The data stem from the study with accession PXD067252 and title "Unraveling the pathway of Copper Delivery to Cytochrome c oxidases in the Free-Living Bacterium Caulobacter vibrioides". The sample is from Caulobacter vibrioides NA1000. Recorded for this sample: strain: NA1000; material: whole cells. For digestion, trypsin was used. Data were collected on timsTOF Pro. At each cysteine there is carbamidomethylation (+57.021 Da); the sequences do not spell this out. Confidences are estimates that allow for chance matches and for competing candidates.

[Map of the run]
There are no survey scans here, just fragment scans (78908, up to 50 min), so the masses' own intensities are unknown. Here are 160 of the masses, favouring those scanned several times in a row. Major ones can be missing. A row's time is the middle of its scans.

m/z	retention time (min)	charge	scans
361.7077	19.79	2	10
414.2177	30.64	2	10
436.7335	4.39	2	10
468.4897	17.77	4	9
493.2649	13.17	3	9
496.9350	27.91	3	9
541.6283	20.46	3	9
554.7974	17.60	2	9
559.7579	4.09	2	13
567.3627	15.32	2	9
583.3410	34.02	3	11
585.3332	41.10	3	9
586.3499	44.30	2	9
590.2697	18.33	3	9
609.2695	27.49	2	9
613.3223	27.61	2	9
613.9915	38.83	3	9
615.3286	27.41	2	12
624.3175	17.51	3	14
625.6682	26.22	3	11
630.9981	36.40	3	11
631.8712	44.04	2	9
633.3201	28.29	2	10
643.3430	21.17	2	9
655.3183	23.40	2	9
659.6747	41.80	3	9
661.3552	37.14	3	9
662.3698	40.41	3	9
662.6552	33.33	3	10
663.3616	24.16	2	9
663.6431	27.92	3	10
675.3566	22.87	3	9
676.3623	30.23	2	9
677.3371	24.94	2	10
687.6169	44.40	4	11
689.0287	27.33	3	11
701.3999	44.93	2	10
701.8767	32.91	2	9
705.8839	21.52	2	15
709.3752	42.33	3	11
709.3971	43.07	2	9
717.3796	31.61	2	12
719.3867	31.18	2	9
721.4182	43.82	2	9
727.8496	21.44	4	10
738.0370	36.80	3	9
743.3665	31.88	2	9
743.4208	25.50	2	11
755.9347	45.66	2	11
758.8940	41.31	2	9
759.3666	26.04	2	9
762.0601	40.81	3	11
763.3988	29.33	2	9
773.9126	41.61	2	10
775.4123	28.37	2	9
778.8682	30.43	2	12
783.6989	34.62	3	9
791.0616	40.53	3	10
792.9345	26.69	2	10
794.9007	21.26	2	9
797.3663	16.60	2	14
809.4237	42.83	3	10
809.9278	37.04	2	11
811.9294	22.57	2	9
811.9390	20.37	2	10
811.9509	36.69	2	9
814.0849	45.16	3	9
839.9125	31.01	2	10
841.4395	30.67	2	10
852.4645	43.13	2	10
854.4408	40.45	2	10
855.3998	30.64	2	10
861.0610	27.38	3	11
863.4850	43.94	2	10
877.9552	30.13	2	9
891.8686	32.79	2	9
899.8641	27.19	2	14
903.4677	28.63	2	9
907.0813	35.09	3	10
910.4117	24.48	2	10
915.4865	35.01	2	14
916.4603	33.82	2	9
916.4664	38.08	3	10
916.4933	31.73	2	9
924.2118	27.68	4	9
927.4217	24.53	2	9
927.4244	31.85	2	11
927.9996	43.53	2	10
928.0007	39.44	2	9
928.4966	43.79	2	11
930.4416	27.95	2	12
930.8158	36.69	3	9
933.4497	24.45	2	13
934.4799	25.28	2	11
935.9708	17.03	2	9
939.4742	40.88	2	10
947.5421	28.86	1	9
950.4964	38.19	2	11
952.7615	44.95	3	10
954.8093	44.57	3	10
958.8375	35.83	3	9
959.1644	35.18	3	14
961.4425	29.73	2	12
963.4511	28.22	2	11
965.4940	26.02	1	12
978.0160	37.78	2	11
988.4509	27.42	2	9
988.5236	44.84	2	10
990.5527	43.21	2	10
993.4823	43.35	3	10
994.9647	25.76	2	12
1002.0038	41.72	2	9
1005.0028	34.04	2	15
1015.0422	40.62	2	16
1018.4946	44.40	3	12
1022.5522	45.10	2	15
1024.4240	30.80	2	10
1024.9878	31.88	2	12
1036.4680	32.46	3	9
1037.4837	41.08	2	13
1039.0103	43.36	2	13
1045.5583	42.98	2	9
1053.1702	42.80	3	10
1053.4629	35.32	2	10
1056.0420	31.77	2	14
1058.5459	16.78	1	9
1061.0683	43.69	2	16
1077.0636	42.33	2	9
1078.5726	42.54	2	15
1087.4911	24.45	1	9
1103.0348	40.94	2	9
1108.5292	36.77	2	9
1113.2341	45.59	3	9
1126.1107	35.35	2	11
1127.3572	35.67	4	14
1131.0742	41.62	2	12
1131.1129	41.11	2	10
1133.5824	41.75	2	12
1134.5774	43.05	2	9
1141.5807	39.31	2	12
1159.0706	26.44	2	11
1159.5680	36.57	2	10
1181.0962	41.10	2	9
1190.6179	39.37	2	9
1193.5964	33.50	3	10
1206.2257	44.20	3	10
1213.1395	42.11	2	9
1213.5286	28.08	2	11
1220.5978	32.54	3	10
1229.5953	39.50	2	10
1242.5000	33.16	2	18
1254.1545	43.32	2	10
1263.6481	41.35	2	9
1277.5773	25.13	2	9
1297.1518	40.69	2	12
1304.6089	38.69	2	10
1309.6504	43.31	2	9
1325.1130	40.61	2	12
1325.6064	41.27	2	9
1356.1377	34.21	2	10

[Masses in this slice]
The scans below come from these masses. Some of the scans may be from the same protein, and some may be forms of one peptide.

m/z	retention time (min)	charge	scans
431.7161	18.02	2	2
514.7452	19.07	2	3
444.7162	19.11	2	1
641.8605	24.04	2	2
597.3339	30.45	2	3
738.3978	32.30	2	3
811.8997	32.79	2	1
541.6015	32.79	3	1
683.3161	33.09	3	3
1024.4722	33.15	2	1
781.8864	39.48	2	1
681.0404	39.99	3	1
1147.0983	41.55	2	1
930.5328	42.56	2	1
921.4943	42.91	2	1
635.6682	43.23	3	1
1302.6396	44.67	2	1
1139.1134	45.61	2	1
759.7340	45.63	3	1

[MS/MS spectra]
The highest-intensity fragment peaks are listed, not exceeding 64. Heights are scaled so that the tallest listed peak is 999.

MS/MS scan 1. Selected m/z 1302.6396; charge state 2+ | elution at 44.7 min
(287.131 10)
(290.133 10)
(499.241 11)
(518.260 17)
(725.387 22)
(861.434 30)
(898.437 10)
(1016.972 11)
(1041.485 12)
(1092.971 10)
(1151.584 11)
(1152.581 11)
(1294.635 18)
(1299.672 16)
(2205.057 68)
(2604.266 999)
Peak assignments: y4 (518.260), y7 (861.434), y21 (2205.057), b7 (725.387), parent (2604.266)
Matches:
- LSAQPLDGGGVGVFCADVTEIEDVR (0.60)

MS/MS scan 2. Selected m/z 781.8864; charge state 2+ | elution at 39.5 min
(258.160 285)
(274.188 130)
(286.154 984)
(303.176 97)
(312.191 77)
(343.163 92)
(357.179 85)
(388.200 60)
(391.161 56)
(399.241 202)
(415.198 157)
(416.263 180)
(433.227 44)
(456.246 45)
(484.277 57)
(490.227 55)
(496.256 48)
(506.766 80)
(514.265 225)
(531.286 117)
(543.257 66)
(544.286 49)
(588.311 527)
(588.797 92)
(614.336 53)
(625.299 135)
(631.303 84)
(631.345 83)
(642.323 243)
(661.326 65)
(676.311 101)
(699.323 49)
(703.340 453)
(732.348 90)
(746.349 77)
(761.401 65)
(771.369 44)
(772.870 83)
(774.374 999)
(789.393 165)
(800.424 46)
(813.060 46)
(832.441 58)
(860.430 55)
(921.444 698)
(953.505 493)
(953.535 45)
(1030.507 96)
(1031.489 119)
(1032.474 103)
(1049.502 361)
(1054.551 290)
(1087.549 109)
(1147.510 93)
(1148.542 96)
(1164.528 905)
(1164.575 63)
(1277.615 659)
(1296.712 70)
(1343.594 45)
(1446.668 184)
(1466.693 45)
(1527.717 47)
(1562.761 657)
Peak assignments: y2 (303.176), y3 (416.263), y4 (531.286), y5 (588.311), y6 (703.340), y7 (774.374), y8 (921.444), y9 (1049.502), y10 (1164.528), y11 (1277.615), y12^2+ (732.348), b2 (286.154), b3 (399.241), b4 (514.265), b5 (642.323), b6 (789.393), b7 (860.430), b9 (1032.474), b10 (1147.510), y6-H2O^2+ (343.163), y9-H2O (1031.489), y12-NH3 (1446.668), b4-H2O (496.256), b5-NH3 (625.299), a2 (258.160), a6 (761.401), a7 (832.441), parent-H2O^2+ (772.870), parent (1562.761), internal IDQ (357.179), internal DQF (391.161), internal WID (415.198), internal WIDQ (543.257)
Matches:
- VWIDQFADGDLQR (0.99)

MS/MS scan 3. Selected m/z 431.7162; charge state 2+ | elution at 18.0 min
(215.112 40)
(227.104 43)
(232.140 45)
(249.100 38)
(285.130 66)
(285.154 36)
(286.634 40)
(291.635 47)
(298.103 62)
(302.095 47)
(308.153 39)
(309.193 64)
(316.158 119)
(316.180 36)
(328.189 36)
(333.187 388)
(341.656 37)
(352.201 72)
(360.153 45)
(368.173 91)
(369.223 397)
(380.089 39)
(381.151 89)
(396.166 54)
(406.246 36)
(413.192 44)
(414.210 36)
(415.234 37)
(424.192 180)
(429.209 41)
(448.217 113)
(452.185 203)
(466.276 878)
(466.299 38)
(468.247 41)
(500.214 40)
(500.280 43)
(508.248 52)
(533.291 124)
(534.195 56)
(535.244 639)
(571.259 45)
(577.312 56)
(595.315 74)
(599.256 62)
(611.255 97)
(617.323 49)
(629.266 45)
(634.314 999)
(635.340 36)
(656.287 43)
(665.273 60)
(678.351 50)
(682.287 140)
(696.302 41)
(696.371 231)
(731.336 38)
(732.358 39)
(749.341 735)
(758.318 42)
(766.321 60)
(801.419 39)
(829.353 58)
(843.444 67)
Peak assignments: y2 (232.140), y3 (333.187), y4 (448.217), y5 (535.244), y6 (634.314), y7 (749.341), b3 (328.189), y2-NH3 (215.112), y3-NH3 (316.158), y7-H2O (731.336)
Matches:
- LDVSDTGR (0.99)
Probable second peptide in the scan: ADQHFTEPPPR/3 at m/z 432.21, with y3 (369.223), b4 (452.185), y4 (466.276), y5 (595.315), b5 (599.256)

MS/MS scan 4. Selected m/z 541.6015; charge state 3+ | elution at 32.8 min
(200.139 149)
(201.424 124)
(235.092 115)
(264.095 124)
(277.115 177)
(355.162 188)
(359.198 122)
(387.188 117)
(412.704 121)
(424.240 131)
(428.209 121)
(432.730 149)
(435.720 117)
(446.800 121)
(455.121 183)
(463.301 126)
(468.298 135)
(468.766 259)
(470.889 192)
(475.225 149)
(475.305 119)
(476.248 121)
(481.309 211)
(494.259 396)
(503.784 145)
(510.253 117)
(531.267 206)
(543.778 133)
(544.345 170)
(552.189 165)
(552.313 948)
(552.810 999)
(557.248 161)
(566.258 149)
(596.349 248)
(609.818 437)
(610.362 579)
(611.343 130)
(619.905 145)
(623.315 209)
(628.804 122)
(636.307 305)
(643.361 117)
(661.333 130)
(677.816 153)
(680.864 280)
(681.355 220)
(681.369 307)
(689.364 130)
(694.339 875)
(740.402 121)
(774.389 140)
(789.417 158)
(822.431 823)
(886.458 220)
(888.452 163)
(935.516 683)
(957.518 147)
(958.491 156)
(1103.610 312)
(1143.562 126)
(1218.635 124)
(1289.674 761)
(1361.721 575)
Peak assignments: y4 (494.259), y5 (623.315), y6 (694.339), y7 (822.431), y8 (935.516), y9^2+ (503.784), y10 (1103.610), y10^2+ (552.313), y11 (1218.635), y11^2+ (609.818), y12 (1289.674), y13^2+ (680.864), y2-H2O (200.139), y4-H2O (476.248), a2 (235.092), internal AADP (355.162), y10^2+ iso1 (552.810), y13^2+ iso1 (681.369)
Matches:
- MMAADPALKAEFEAK (0.99)

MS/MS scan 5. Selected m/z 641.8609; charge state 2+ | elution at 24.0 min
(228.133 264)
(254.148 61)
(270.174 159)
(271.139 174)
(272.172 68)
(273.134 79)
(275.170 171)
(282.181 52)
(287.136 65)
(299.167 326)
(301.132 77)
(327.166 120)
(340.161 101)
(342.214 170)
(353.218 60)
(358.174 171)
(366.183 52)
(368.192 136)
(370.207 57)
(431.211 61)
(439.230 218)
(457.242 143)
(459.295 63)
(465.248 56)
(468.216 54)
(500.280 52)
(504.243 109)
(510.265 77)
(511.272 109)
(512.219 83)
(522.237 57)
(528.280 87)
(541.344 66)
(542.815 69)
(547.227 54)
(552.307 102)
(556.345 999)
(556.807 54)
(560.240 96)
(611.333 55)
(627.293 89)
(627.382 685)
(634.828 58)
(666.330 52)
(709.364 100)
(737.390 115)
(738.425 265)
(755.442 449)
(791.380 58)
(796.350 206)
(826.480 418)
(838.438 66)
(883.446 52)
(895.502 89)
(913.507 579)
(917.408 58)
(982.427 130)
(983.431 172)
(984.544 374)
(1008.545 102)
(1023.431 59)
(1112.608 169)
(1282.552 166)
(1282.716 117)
Peak assignments: y3 (275.170), y5 (459.295), y6 (556.345), y7 (627.382), y8 (755.442), y9 (826.480), y10 (913.507), y11 (984.544), y13 (1112.608), y13^2+ (556.807), b3 (228.133), b4 (299.167), b5 (370.207), b6 (457.242), b7 (528.280), b12 (1008.545), y8-NH3 (738.425), y10-H2O (895.502), b6-H2O (439.230), b7-H2O (510.265), b9-H2O (709.364), a5 (342.214), a7 (500.280), parent (1282.716), internal AQA (271.139), internal PAL (282.181), internal SAQ (287.136), internal APAL (353.218), internal ASAQ (358.174), internal AQAP (368.192)
Matches:
- AVGAASAQAPALAGK (0.99)

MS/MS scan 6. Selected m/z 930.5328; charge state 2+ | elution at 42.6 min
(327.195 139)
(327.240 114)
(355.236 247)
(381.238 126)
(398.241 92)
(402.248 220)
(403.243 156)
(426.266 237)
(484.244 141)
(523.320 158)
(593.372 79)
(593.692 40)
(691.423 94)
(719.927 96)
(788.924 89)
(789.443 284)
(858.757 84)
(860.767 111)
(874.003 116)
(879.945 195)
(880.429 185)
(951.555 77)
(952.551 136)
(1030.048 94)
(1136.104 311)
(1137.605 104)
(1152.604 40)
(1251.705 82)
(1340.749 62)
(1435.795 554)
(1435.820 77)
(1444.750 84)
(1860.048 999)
Peak assignments: y4 (402.248), y8 (951.555), y15^2+ (788.924), y17^2+ (874.003), b4 (355.236), b5 (426.266), b6 (523.320), b8-H2O (691.423), a4 (327.240), parent (1860.048), internal PSVEA (484.244)
Matches:
- LVAAAPSVEAWHLLGVAR (0.90)

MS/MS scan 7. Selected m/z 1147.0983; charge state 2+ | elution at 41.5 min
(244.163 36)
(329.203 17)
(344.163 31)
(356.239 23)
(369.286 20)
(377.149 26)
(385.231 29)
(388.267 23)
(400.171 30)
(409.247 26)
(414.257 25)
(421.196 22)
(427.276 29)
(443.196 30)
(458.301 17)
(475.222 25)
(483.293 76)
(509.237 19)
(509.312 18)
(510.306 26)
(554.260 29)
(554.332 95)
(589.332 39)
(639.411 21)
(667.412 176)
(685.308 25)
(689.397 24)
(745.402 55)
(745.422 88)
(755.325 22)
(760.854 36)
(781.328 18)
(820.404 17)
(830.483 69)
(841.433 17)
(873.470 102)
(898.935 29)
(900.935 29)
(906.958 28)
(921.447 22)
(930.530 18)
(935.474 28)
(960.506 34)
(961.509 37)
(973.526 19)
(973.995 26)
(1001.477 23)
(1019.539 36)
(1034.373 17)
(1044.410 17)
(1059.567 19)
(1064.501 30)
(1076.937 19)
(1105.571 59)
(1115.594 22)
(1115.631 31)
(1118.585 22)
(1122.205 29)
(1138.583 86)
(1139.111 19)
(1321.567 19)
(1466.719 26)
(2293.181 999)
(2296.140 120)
Peak assignments: y5 (589.332), y7 (745.422), y9 (873.470), y10 (960.506), y11 (1059.567), b5 (483.293), b6 (554.332), b7 (667.412), b8 (830.483), b10 (1105.571), parent-NH3^2+ (1138.583), parent (2293.181), y10 iso1 (961.509)
Matches:
- LAAVQALYQM[Oxidation]EVSGAGVDSVIR (0.90)

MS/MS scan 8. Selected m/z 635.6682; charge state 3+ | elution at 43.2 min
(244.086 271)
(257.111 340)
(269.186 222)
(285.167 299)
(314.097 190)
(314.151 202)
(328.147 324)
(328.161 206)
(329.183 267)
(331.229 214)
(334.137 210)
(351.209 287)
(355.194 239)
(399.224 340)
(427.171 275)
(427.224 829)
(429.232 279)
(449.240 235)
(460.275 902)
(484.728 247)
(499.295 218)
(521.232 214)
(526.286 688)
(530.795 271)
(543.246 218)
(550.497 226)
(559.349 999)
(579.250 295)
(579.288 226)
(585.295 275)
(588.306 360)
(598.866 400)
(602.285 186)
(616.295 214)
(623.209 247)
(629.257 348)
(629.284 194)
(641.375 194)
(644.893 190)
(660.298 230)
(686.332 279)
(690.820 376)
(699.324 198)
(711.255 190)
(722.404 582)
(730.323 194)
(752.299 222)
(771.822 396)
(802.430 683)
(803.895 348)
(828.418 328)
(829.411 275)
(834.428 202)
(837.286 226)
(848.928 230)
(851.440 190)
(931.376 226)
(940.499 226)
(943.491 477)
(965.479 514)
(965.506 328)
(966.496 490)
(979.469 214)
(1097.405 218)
Peak assignments: y3 (331.229), y4 (460.275), y5 (559.349), y6 (722.404), y7 (851.440), y8 (965.506), y14^2+ (802.430), b6 (629.284), b9 (940.499), y7-NH3 (834.428), y9-H2O^2+ (530.795), internal PTE (328.147), internal TEVV (429.232), internal PTEVV (526.286)
Matches:
- SDVPTEVVINEYVEIAK (0.99)

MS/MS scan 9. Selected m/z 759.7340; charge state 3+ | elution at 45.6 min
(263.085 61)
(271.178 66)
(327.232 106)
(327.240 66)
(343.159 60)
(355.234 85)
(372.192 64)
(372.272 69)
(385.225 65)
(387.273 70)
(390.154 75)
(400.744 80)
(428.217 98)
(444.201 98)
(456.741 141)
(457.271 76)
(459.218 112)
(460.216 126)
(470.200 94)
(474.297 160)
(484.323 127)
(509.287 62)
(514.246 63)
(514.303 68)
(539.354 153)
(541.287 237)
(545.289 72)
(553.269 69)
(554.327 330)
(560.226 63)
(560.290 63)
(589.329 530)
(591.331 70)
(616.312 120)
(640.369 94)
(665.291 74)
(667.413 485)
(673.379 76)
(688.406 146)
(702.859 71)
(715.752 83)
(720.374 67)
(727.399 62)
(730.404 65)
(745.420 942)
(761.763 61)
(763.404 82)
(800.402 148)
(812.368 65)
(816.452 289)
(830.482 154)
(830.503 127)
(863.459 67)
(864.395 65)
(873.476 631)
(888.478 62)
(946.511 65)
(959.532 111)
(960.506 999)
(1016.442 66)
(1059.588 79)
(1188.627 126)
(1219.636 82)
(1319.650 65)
Compared with scan 7, the neutral mass is about 16.00 Da lighter. Shared peaks include scan 7's b6, b7, b8, y5, y7, y9, y10 and y11.
Peak assignments: y3 (387.273), y4 (474.297), y5 (589.329), y6 (688.406), y7 (745.420), y8 (816.452), y9 (873.476), y10 (960.506), y11 (1059.588), y12 (1188.627), y13 (1319.650), b4 (355.234), b6 (554.327), b7 (667.413), b8 (830.482), y2-NH3 (271.178), y4-NH3 (457.271), y7-H2O (727.399), a4 (327.240), internal AGVD (343.159)
Matches:
- LAAVQALYQMEVSGAGVDSVIR (0.99)

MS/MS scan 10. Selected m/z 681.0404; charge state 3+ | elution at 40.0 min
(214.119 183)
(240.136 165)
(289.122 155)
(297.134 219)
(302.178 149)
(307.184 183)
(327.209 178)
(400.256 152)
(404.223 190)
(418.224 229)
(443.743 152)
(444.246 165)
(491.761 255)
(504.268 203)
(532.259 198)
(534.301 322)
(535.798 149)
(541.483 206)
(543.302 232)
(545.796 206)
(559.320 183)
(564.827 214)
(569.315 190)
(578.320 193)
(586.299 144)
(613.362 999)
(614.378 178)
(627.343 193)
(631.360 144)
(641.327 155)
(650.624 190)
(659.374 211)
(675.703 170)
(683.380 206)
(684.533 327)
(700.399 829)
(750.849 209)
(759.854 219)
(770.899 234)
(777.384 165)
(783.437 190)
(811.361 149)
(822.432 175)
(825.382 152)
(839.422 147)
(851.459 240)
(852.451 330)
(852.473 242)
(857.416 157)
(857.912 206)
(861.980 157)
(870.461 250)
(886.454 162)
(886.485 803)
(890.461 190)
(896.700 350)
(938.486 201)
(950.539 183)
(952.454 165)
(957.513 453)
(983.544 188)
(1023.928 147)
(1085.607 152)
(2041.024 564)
Peak assignments: y6 (613.362), y6^2+ (307.184), y7 (700.399), y8 (886.485), y8^2+ (443.743), y9 (957.513), b6 (627.343), b8 (783.437), b9 (870.461), b10 (983.544), b12^2+ (578.320), y7-NH3 (683.380), b9-H2O (852.451), b12-H2O^2+ (569.315), y8^2+ iso1 (444.246)
Matches:
- AKADQLGVSITAWSPLAQGK (0.90)

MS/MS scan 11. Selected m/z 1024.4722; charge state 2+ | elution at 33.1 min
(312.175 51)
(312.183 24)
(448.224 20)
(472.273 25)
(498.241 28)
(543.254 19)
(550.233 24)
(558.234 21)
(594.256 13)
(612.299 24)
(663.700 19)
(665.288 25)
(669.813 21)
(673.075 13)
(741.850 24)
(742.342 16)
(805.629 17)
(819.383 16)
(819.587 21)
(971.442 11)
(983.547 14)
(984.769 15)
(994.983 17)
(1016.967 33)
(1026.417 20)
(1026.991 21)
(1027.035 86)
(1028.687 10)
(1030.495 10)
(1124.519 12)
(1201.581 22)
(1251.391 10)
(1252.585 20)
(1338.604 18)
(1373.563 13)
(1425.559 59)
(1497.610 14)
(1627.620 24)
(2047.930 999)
Peak assignments: y2 (312.175), y10 (1201.581), y11 (1338.604), y11^2+ (669.813), b11 (1252.585), y5-NH3 (594.256), b5-H2O (550.233), parent (2047.930)
Matches:
- AAYFDAAHYIEQGPSDHR (0.60)

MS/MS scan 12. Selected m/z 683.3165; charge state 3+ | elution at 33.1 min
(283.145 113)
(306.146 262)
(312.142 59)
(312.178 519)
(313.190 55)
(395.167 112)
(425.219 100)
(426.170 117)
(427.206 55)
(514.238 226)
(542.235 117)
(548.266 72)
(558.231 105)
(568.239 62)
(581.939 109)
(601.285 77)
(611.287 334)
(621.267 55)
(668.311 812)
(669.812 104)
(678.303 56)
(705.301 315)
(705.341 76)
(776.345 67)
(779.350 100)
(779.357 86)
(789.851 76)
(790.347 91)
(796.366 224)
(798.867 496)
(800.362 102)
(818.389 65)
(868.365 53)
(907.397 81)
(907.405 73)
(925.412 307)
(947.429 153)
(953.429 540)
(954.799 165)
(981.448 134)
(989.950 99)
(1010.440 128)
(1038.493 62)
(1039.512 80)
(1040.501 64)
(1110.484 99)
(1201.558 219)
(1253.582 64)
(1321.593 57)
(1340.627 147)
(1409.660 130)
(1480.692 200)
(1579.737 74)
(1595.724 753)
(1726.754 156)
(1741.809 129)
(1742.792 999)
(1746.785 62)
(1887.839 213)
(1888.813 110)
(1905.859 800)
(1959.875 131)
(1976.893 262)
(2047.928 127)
Peak assignments: y2 (312.178), y3 (427.206), y4 (514.238), y5 (611.287), y6 (668.311), y7 (796.366), y8 (925.412), y9 (1038.493), y10 (1201.558), y10^2+ (601.285), y11^2+ (669.812), y12 (1409.660), y12^2+ (705.341), y13 (1480.692), y14 (1595.724), y15 (1742.792), y16 (1905.859), y16^2+ (953.429), y17 (1976.893), b3 (306.146), b5 (568.239), b9 (1010.440), y7-NH3 (779.350), y8-H2O (907.405), y11-NH3 (1321.593), y14-NH3^2+ (789.851), y16-H2O (1887.839), y16-NH3 (1888.813), y17-NH3 (1959.875), b6-H2O (621.267), parent (2047.928), internal DAAH (395.167), y14-NH3^2+ iso1 (790.347)
Matches:
- AAYFDAAHYIEQGPSDHR (0.99)

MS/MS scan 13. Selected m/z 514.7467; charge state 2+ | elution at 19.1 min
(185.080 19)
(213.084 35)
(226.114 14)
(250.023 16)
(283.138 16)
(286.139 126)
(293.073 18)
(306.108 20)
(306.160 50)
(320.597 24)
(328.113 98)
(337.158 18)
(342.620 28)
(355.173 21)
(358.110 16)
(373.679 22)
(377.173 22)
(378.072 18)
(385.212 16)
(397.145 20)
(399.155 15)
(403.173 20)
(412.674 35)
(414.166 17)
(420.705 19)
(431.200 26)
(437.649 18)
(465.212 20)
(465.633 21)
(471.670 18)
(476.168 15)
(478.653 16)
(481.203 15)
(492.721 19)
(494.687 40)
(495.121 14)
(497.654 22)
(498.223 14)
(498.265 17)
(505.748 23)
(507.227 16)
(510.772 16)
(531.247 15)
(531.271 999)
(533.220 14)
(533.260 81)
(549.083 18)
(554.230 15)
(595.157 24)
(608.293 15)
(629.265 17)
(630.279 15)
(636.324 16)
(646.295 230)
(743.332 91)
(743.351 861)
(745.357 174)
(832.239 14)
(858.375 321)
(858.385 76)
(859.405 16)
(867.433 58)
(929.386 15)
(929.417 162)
Peak assignments: y2 (306.160), y4 (531.271), y5 (646.295), y6 (743.351), y7 (858.375), y8 (929.417), y8^2+ (465.212), b3 (286.139), b5 (498.223), y5-NH3 (629.265), internal DPD (328.113), internal ADPD (399.155)
Matches:
- VADPDPQMR (0.99)

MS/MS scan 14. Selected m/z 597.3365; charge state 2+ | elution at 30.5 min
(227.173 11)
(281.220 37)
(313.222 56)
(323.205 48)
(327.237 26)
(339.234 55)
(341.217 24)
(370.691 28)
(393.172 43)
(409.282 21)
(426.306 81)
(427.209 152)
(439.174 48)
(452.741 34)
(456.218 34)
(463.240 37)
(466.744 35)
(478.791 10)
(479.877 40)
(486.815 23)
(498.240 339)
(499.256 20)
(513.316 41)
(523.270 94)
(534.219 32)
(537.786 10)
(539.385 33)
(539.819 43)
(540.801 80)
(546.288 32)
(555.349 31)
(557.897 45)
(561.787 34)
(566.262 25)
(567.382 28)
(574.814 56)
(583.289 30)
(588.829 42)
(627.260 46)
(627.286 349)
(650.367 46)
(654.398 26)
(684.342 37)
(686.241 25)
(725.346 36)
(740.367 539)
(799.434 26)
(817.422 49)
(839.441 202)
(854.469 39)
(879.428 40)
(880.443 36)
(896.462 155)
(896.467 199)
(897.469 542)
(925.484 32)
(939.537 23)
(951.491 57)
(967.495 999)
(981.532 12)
Peak assignments: y3 (427.209), y4 (498.240), y5 (627.286), y6 (740.367), y6^2+ (370.691), y7 (839.441), y8 (896.462), y9 (967.495), y10^2+ (540.801), b2 (227.173), b6 (567.382), y8-NH3 (879.428), parent-NH3^2+ (588.829), internal LAGV (341.217)
Matches:
- LLAGVLEAHDR (0.99)

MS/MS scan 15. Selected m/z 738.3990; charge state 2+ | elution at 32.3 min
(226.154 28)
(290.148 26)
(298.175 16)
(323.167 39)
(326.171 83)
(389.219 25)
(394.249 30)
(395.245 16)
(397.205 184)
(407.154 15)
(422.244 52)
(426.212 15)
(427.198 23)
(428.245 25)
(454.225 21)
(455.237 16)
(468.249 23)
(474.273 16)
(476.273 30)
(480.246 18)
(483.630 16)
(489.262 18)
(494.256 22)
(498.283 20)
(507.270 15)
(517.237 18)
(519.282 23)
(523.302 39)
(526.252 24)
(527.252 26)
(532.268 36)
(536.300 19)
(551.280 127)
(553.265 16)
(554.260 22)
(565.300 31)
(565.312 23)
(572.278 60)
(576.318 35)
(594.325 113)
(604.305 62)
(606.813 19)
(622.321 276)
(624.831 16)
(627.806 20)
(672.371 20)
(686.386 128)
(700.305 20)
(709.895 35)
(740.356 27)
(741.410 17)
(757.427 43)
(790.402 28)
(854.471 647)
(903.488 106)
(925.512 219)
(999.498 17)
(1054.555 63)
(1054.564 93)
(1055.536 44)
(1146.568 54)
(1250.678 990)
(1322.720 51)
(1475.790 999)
Peak assignments: y2 (290.148), y3 (389.219), y6 (686.386), y7 (757.427), y8 (854.471), y9 (925.512), y10 (1054.555), y12 (1250.678), y14^2+ (709.895), b4 (323.167), b5 (422.244), b6 (551.280), b7 (622.321), b9 (790.402), b7-H2O (604.305), a5 (394.249), a7 (594.325), parent (1475.790), internal PSI (298.175), internal PVE (326.171), internal PAPVEA (565.300)
Matches:
- GPAPVEAPAPSIVDR (0.99)

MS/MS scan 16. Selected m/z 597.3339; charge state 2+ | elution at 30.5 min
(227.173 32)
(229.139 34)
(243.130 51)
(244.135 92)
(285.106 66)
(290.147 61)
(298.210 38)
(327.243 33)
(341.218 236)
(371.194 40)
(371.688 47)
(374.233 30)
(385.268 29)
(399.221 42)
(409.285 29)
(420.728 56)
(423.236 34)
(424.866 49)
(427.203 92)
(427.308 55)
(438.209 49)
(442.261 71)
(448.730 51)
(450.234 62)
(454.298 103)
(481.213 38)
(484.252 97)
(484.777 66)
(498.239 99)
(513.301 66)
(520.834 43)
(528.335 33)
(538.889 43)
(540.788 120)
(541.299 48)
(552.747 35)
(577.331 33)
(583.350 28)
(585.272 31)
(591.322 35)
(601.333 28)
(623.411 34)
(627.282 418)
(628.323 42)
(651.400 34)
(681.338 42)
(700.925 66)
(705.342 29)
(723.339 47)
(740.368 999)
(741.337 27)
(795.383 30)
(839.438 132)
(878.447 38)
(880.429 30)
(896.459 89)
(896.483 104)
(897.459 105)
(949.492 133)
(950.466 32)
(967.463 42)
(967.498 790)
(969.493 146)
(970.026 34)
The same precursor as scan 14 and at about the same time. Shared peaks include scan 14's y3, y4, y5, y6, y7, y8, y9 and y10^2+.
Peak assignments: y2 (290.147), y3 (427.203), y4 (498.239), y5 (627.282), y6 (740.368), y7 (839.438), y8 (896.459), y8^2+ (448.730), y9 (967.498), y9^2+ (484.252), y10^2+ (540.788), b2 (227.173), b3 (298.210), b5 (454.298), y4-NH3 (481.213), y6-NH3 (723.339), y8-H2O (878.447), y9-H2O (949.492), y9-NH3 (950.466), internal LAGV (341.218), internal GVLE (399.221)
Matches:
- LLAGVLEAHDR (0.99)

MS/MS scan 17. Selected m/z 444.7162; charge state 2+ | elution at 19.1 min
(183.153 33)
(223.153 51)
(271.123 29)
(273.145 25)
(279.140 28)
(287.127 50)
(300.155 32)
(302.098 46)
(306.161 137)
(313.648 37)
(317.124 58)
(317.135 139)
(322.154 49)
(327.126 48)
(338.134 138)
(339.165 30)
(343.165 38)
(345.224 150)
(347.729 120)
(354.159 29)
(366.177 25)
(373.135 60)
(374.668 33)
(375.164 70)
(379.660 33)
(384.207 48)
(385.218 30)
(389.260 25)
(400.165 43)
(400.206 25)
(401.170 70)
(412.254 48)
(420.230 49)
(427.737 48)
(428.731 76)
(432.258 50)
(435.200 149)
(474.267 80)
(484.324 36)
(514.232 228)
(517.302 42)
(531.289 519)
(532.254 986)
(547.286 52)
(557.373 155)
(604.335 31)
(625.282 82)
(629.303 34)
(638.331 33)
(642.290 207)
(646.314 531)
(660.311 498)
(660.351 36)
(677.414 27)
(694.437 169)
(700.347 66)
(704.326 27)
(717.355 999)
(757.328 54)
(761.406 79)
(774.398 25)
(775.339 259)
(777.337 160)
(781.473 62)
Peak assignments: y2 (306.161), y3 (435.200), y4 (532.254), y5 (660.311), y6 (775.339), y6-H2O (757.328), y6-NH3^2+ (379.660), b3-H2O (339.165)
Matches:
- LDQPEMR (0.99)
Probable second peptide in the scan: GIADGEVAR/2 at m/z 444.23, with y3 (345.224), y4 (474.267), y5 (531.289), y6 (646.314), y7 (717.355)

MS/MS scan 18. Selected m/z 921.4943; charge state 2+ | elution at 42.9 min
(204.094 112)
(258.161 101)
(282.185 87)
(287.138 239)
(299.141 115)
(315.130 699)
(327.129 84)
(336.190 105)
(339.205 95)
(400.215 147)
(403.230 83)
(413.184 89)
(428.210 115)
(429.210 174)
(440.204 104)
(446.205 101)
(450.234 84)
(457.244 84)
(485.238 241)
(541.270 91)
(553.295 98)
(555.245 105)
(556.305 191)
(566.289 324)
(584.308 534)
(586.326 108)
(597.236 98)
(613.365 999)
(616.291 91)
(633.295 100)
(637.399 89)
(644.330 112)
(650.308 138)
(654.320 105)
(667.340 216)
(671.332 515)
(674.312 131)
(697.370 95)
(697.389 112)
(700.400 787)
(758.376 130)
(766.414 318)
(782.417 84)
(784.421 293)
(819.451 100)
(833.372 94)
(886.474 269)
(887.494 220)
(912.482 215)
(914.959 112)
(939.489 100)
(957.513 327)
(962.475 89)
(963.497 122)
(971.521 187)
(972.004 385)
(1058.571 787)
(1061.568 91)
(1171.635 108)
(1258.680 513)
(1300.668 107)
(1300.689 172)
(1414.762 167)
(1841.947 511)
Compared with scan 10, this peptide measures about 199.13 Da lighter. Recurring here: that scan's y6, y7, y8 and y9. Moved by the same mass: that scan's b6 to 428.210 (b4 here), b8 to 584.308 (b6 here), b9 to 671.332 (b7 here), b10 to 784.421 (b8 here).
Peak assignments: y4 (403.230), y6 (613.365), y7 (700.400), y8 (886.474), y9 (957.513), y10 (1058.571), y11 (1171.635), y11^2+ (586.326), y12 (1258.680), y14 (1414.762), b3 (315.130), b4 (428.210), b5 (485.238), b6 (584.308), b7 (671.332), b8 (784.421), y16-H2O^2+ (819.451), b6-H2O (566.289), b7-NH3 (654.320), b8-H2O (766.414), b10-NH3 (939.489), a3 (287.138), a5 (457.244), a6 (556.305), parent-H2O^2+ (912.482), internal TAWS (446.205)
Matches:
- ADQLGVSITAWSPLAQGK (0.99)

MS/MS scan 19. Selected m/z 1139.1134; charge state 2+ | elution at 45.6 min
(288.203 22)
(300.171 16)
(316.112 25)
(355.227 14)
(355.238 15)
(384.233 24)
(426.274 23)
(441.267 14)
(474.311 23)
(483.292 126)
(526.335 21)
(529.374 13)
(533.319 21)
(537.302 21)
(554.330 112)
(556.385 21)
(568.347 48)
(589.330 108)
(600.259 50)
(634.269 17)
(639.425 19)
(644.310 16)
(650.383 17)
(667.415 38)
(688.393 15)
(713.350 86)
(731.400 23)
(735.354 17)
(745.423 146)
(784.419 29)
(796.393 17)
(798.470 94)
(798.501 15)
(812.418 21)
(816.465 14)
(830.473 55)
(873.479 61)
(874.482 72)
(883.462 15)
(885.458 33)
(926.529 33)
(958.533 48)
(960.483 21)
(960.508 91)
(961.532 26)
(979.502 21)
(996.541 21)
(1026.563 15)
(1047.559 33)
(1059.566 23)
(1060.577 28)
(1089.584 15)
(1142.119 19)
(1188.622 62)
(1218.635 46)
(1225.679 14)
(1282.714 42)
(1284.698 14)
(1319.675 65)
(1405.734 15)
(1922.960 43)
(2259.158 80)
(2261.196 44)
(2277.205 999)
The same neutral mass as scan 9, at another charge and at about the same time. Shared peaks include that scan's y6, y7, y8, y9, y10, y11, y12 and y13.
Peak assignments: y2 (288.203), y4 (474.311), y5 (589.330), y6 (688.393), y7 (745.423), y8 (816.465), y9 (873.479), y10 (960.508), y11 (1059.566), y12 (1188.622), y13 (1319.675), y18 (1922.960), b4 (355.238), b5 (483.292), b6 (554.330), b7 (667.415), b8 (830.473), b9 (958.533), b10 (1089.584), b11 (1218.635), b6-NH3 (537.302), b7-NH3 (650.383), a6 (526.335), parent (2277.205), y11 iso1 (1060.577)
Matches:
- LAAVQALYQMEVSGAGVDSVIR (0.90)
Probable second peptide in the scan: NLDEAGIVAIGAEVQPGDILVGK/2 at m/z 1139.62, with y5 (529.374), b6 (600.259), b7 (713.350), y8 (798.470), b8 (812.418), y9 (926.529), b10 (996.541), y12 (1225.679)

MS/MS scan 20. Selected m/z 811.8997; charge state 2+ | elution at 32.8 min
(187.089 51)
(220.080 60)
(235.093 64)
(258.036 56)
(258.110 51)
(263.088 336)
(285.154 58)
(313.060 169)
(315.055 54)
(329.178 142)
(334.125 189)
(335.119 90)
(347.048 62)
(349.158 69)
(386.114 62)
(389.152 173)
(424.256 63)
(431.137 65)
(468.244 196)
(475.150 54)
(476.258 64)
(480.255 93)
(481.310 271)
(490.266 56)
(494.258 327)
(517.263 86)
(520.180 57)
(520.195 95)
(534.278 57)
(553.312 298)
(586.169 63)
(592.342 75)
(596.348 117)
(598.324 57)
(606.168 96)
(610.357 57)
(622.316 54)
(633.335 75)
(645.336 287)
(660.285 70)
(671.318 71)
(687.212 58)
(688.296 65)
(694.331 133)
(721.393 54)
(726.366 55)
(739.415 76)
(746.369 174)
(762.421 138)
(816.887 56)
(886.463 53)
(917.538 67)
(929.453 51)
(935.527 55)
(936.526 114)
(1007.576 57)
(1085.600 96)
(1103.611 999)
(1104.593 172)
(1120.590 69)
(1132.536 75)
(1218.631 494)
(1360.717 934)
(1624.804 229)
The same neutral mass as scan 4, at another charge and at about the same time. Recurring here: scan 4's y4, y6, y8, y10 and y11.
Peak assignments: y4 (494.258), y6 (694.331), y8 (935.527), y10 (1103.611), y11 (1218.631), y12^2+ (645.336), y13 (1360.717), y14^2+ (746.369), b2 (263.088), b3 (334.125), b5 (520.195), b9 (929.453), y3-H2O (329.178), y4-H2O (476.258), y10-H2O (1085.600), a2 (235.093), internal AAD (258.110), internal PALKA (481.310), internal PALKAE (610.357)
Matches:
- MMAADPALKAEFEAK (0.99)

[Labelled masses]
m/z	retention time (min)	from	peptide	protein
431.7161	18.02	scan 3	LDVSDTGR	divL
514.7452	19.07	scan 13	VADPDPQMR	divL
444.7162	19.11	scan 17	LDQPEMR	Peptidase, M14 family (A0A0H3C5L8)
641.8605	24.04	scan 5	AVGAASAQAPALAGK	divL
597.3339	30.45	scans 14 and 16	LLAGVLEAHDR	protein O-GlcNAc transferase (A0A0H3CG57)
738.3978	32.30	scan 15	GPAPVEAPAPSIVDR	Disulfide bond formation protein B (A0A0H3CBN9)
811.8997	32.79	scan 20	MMAADPALKAEFEAK	Peptidase, M14 family (A0A0H3C5L8)
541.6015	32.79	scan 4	MMAADPALKAEFEAK	Peptidase, M14 family (A0A0H3C5L8)
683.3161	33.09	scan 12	AAYFDAAHYIEQGPSDHR	6-carboxy-5,6,7,8-tetrahydropterin synthase (A0A0H3CB73)
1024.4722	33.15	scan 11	AAYFDAAHYIEQGPSDHR (uncertain)	6-carboxy-5,6,7,8-tetrahydropterin synthase (A0A0H3CB73), if the peptide is right
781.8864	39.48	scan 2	VWIDQFADGDLQR	2,5-diketo-D-gluconic acid reductase (A0A0H3CDD0)
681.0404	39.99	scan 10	AKADQLGVSITAWSPLAQGK	2,5-diketo-D-gluconic acid reductase (A0A0H3CDD0)
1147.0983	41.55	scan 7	LAAVQALYQM[Oxidation]EVSGAGVDSVIR	nusB
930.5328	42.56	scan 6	LVAAAPSVEAWHLLGVAR	protein O-GlcNAc transferase (A0A0H3CG57)
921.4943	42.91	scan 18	ADQLGVSITAWSPLAQGK	2,5-diketo-D-gluconic acid reductase (A0A0H3CDD0)
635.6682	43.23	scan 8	SDVPTEVVINEYVEIAK	nusB
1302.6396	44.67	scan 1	LSAQPLDGGGVGVFCADVTEIEDVR (uncertain)	divL, if the peptide is right
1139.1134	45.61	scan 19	LAAVQALYQMEVSGAGVDSVIR	nusB
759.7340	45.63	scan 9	LAAVQALYQMEVSGAGVDSVIR	nusB

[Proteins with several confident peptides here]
- Scans 2, 10 and 18: 3 peptides of 2,5-diketo-D-gluconic acid reductase (CCNA_03541, A0A0H3CDD0). These scans cover residues 77-89 and 175-194 of its 279 residues.
- Scans 3, 5 and 13: 3 peptides of Sensor protein DivL (divL, Q9RQQ9). These scans cover residues 193-207, 475-483 and 691-698 of its 769 residues. Scan 1 may belong here too.
- Scans 4, 17 and 20: 2 peptides of Peptidase, M14 family (CCNA_00313, A0A0H3C5L8). These scans cover residues 205-211 and 555-569 of its 609 residues.
- Scans 6, 14 and 16: 2 peptides of protein O-GlcNAc transferase (CCNA_03834, A0A0H3CG57). These scans cover residues 26-43 and 264-274 of its 596 residues.
- Scans 7, 8, 9 and 19: 2 peptides of Transcription antitermination protein NusB (nusB, B8H535). These scans cover residues 14-35 and 109-125 of its 149 residues.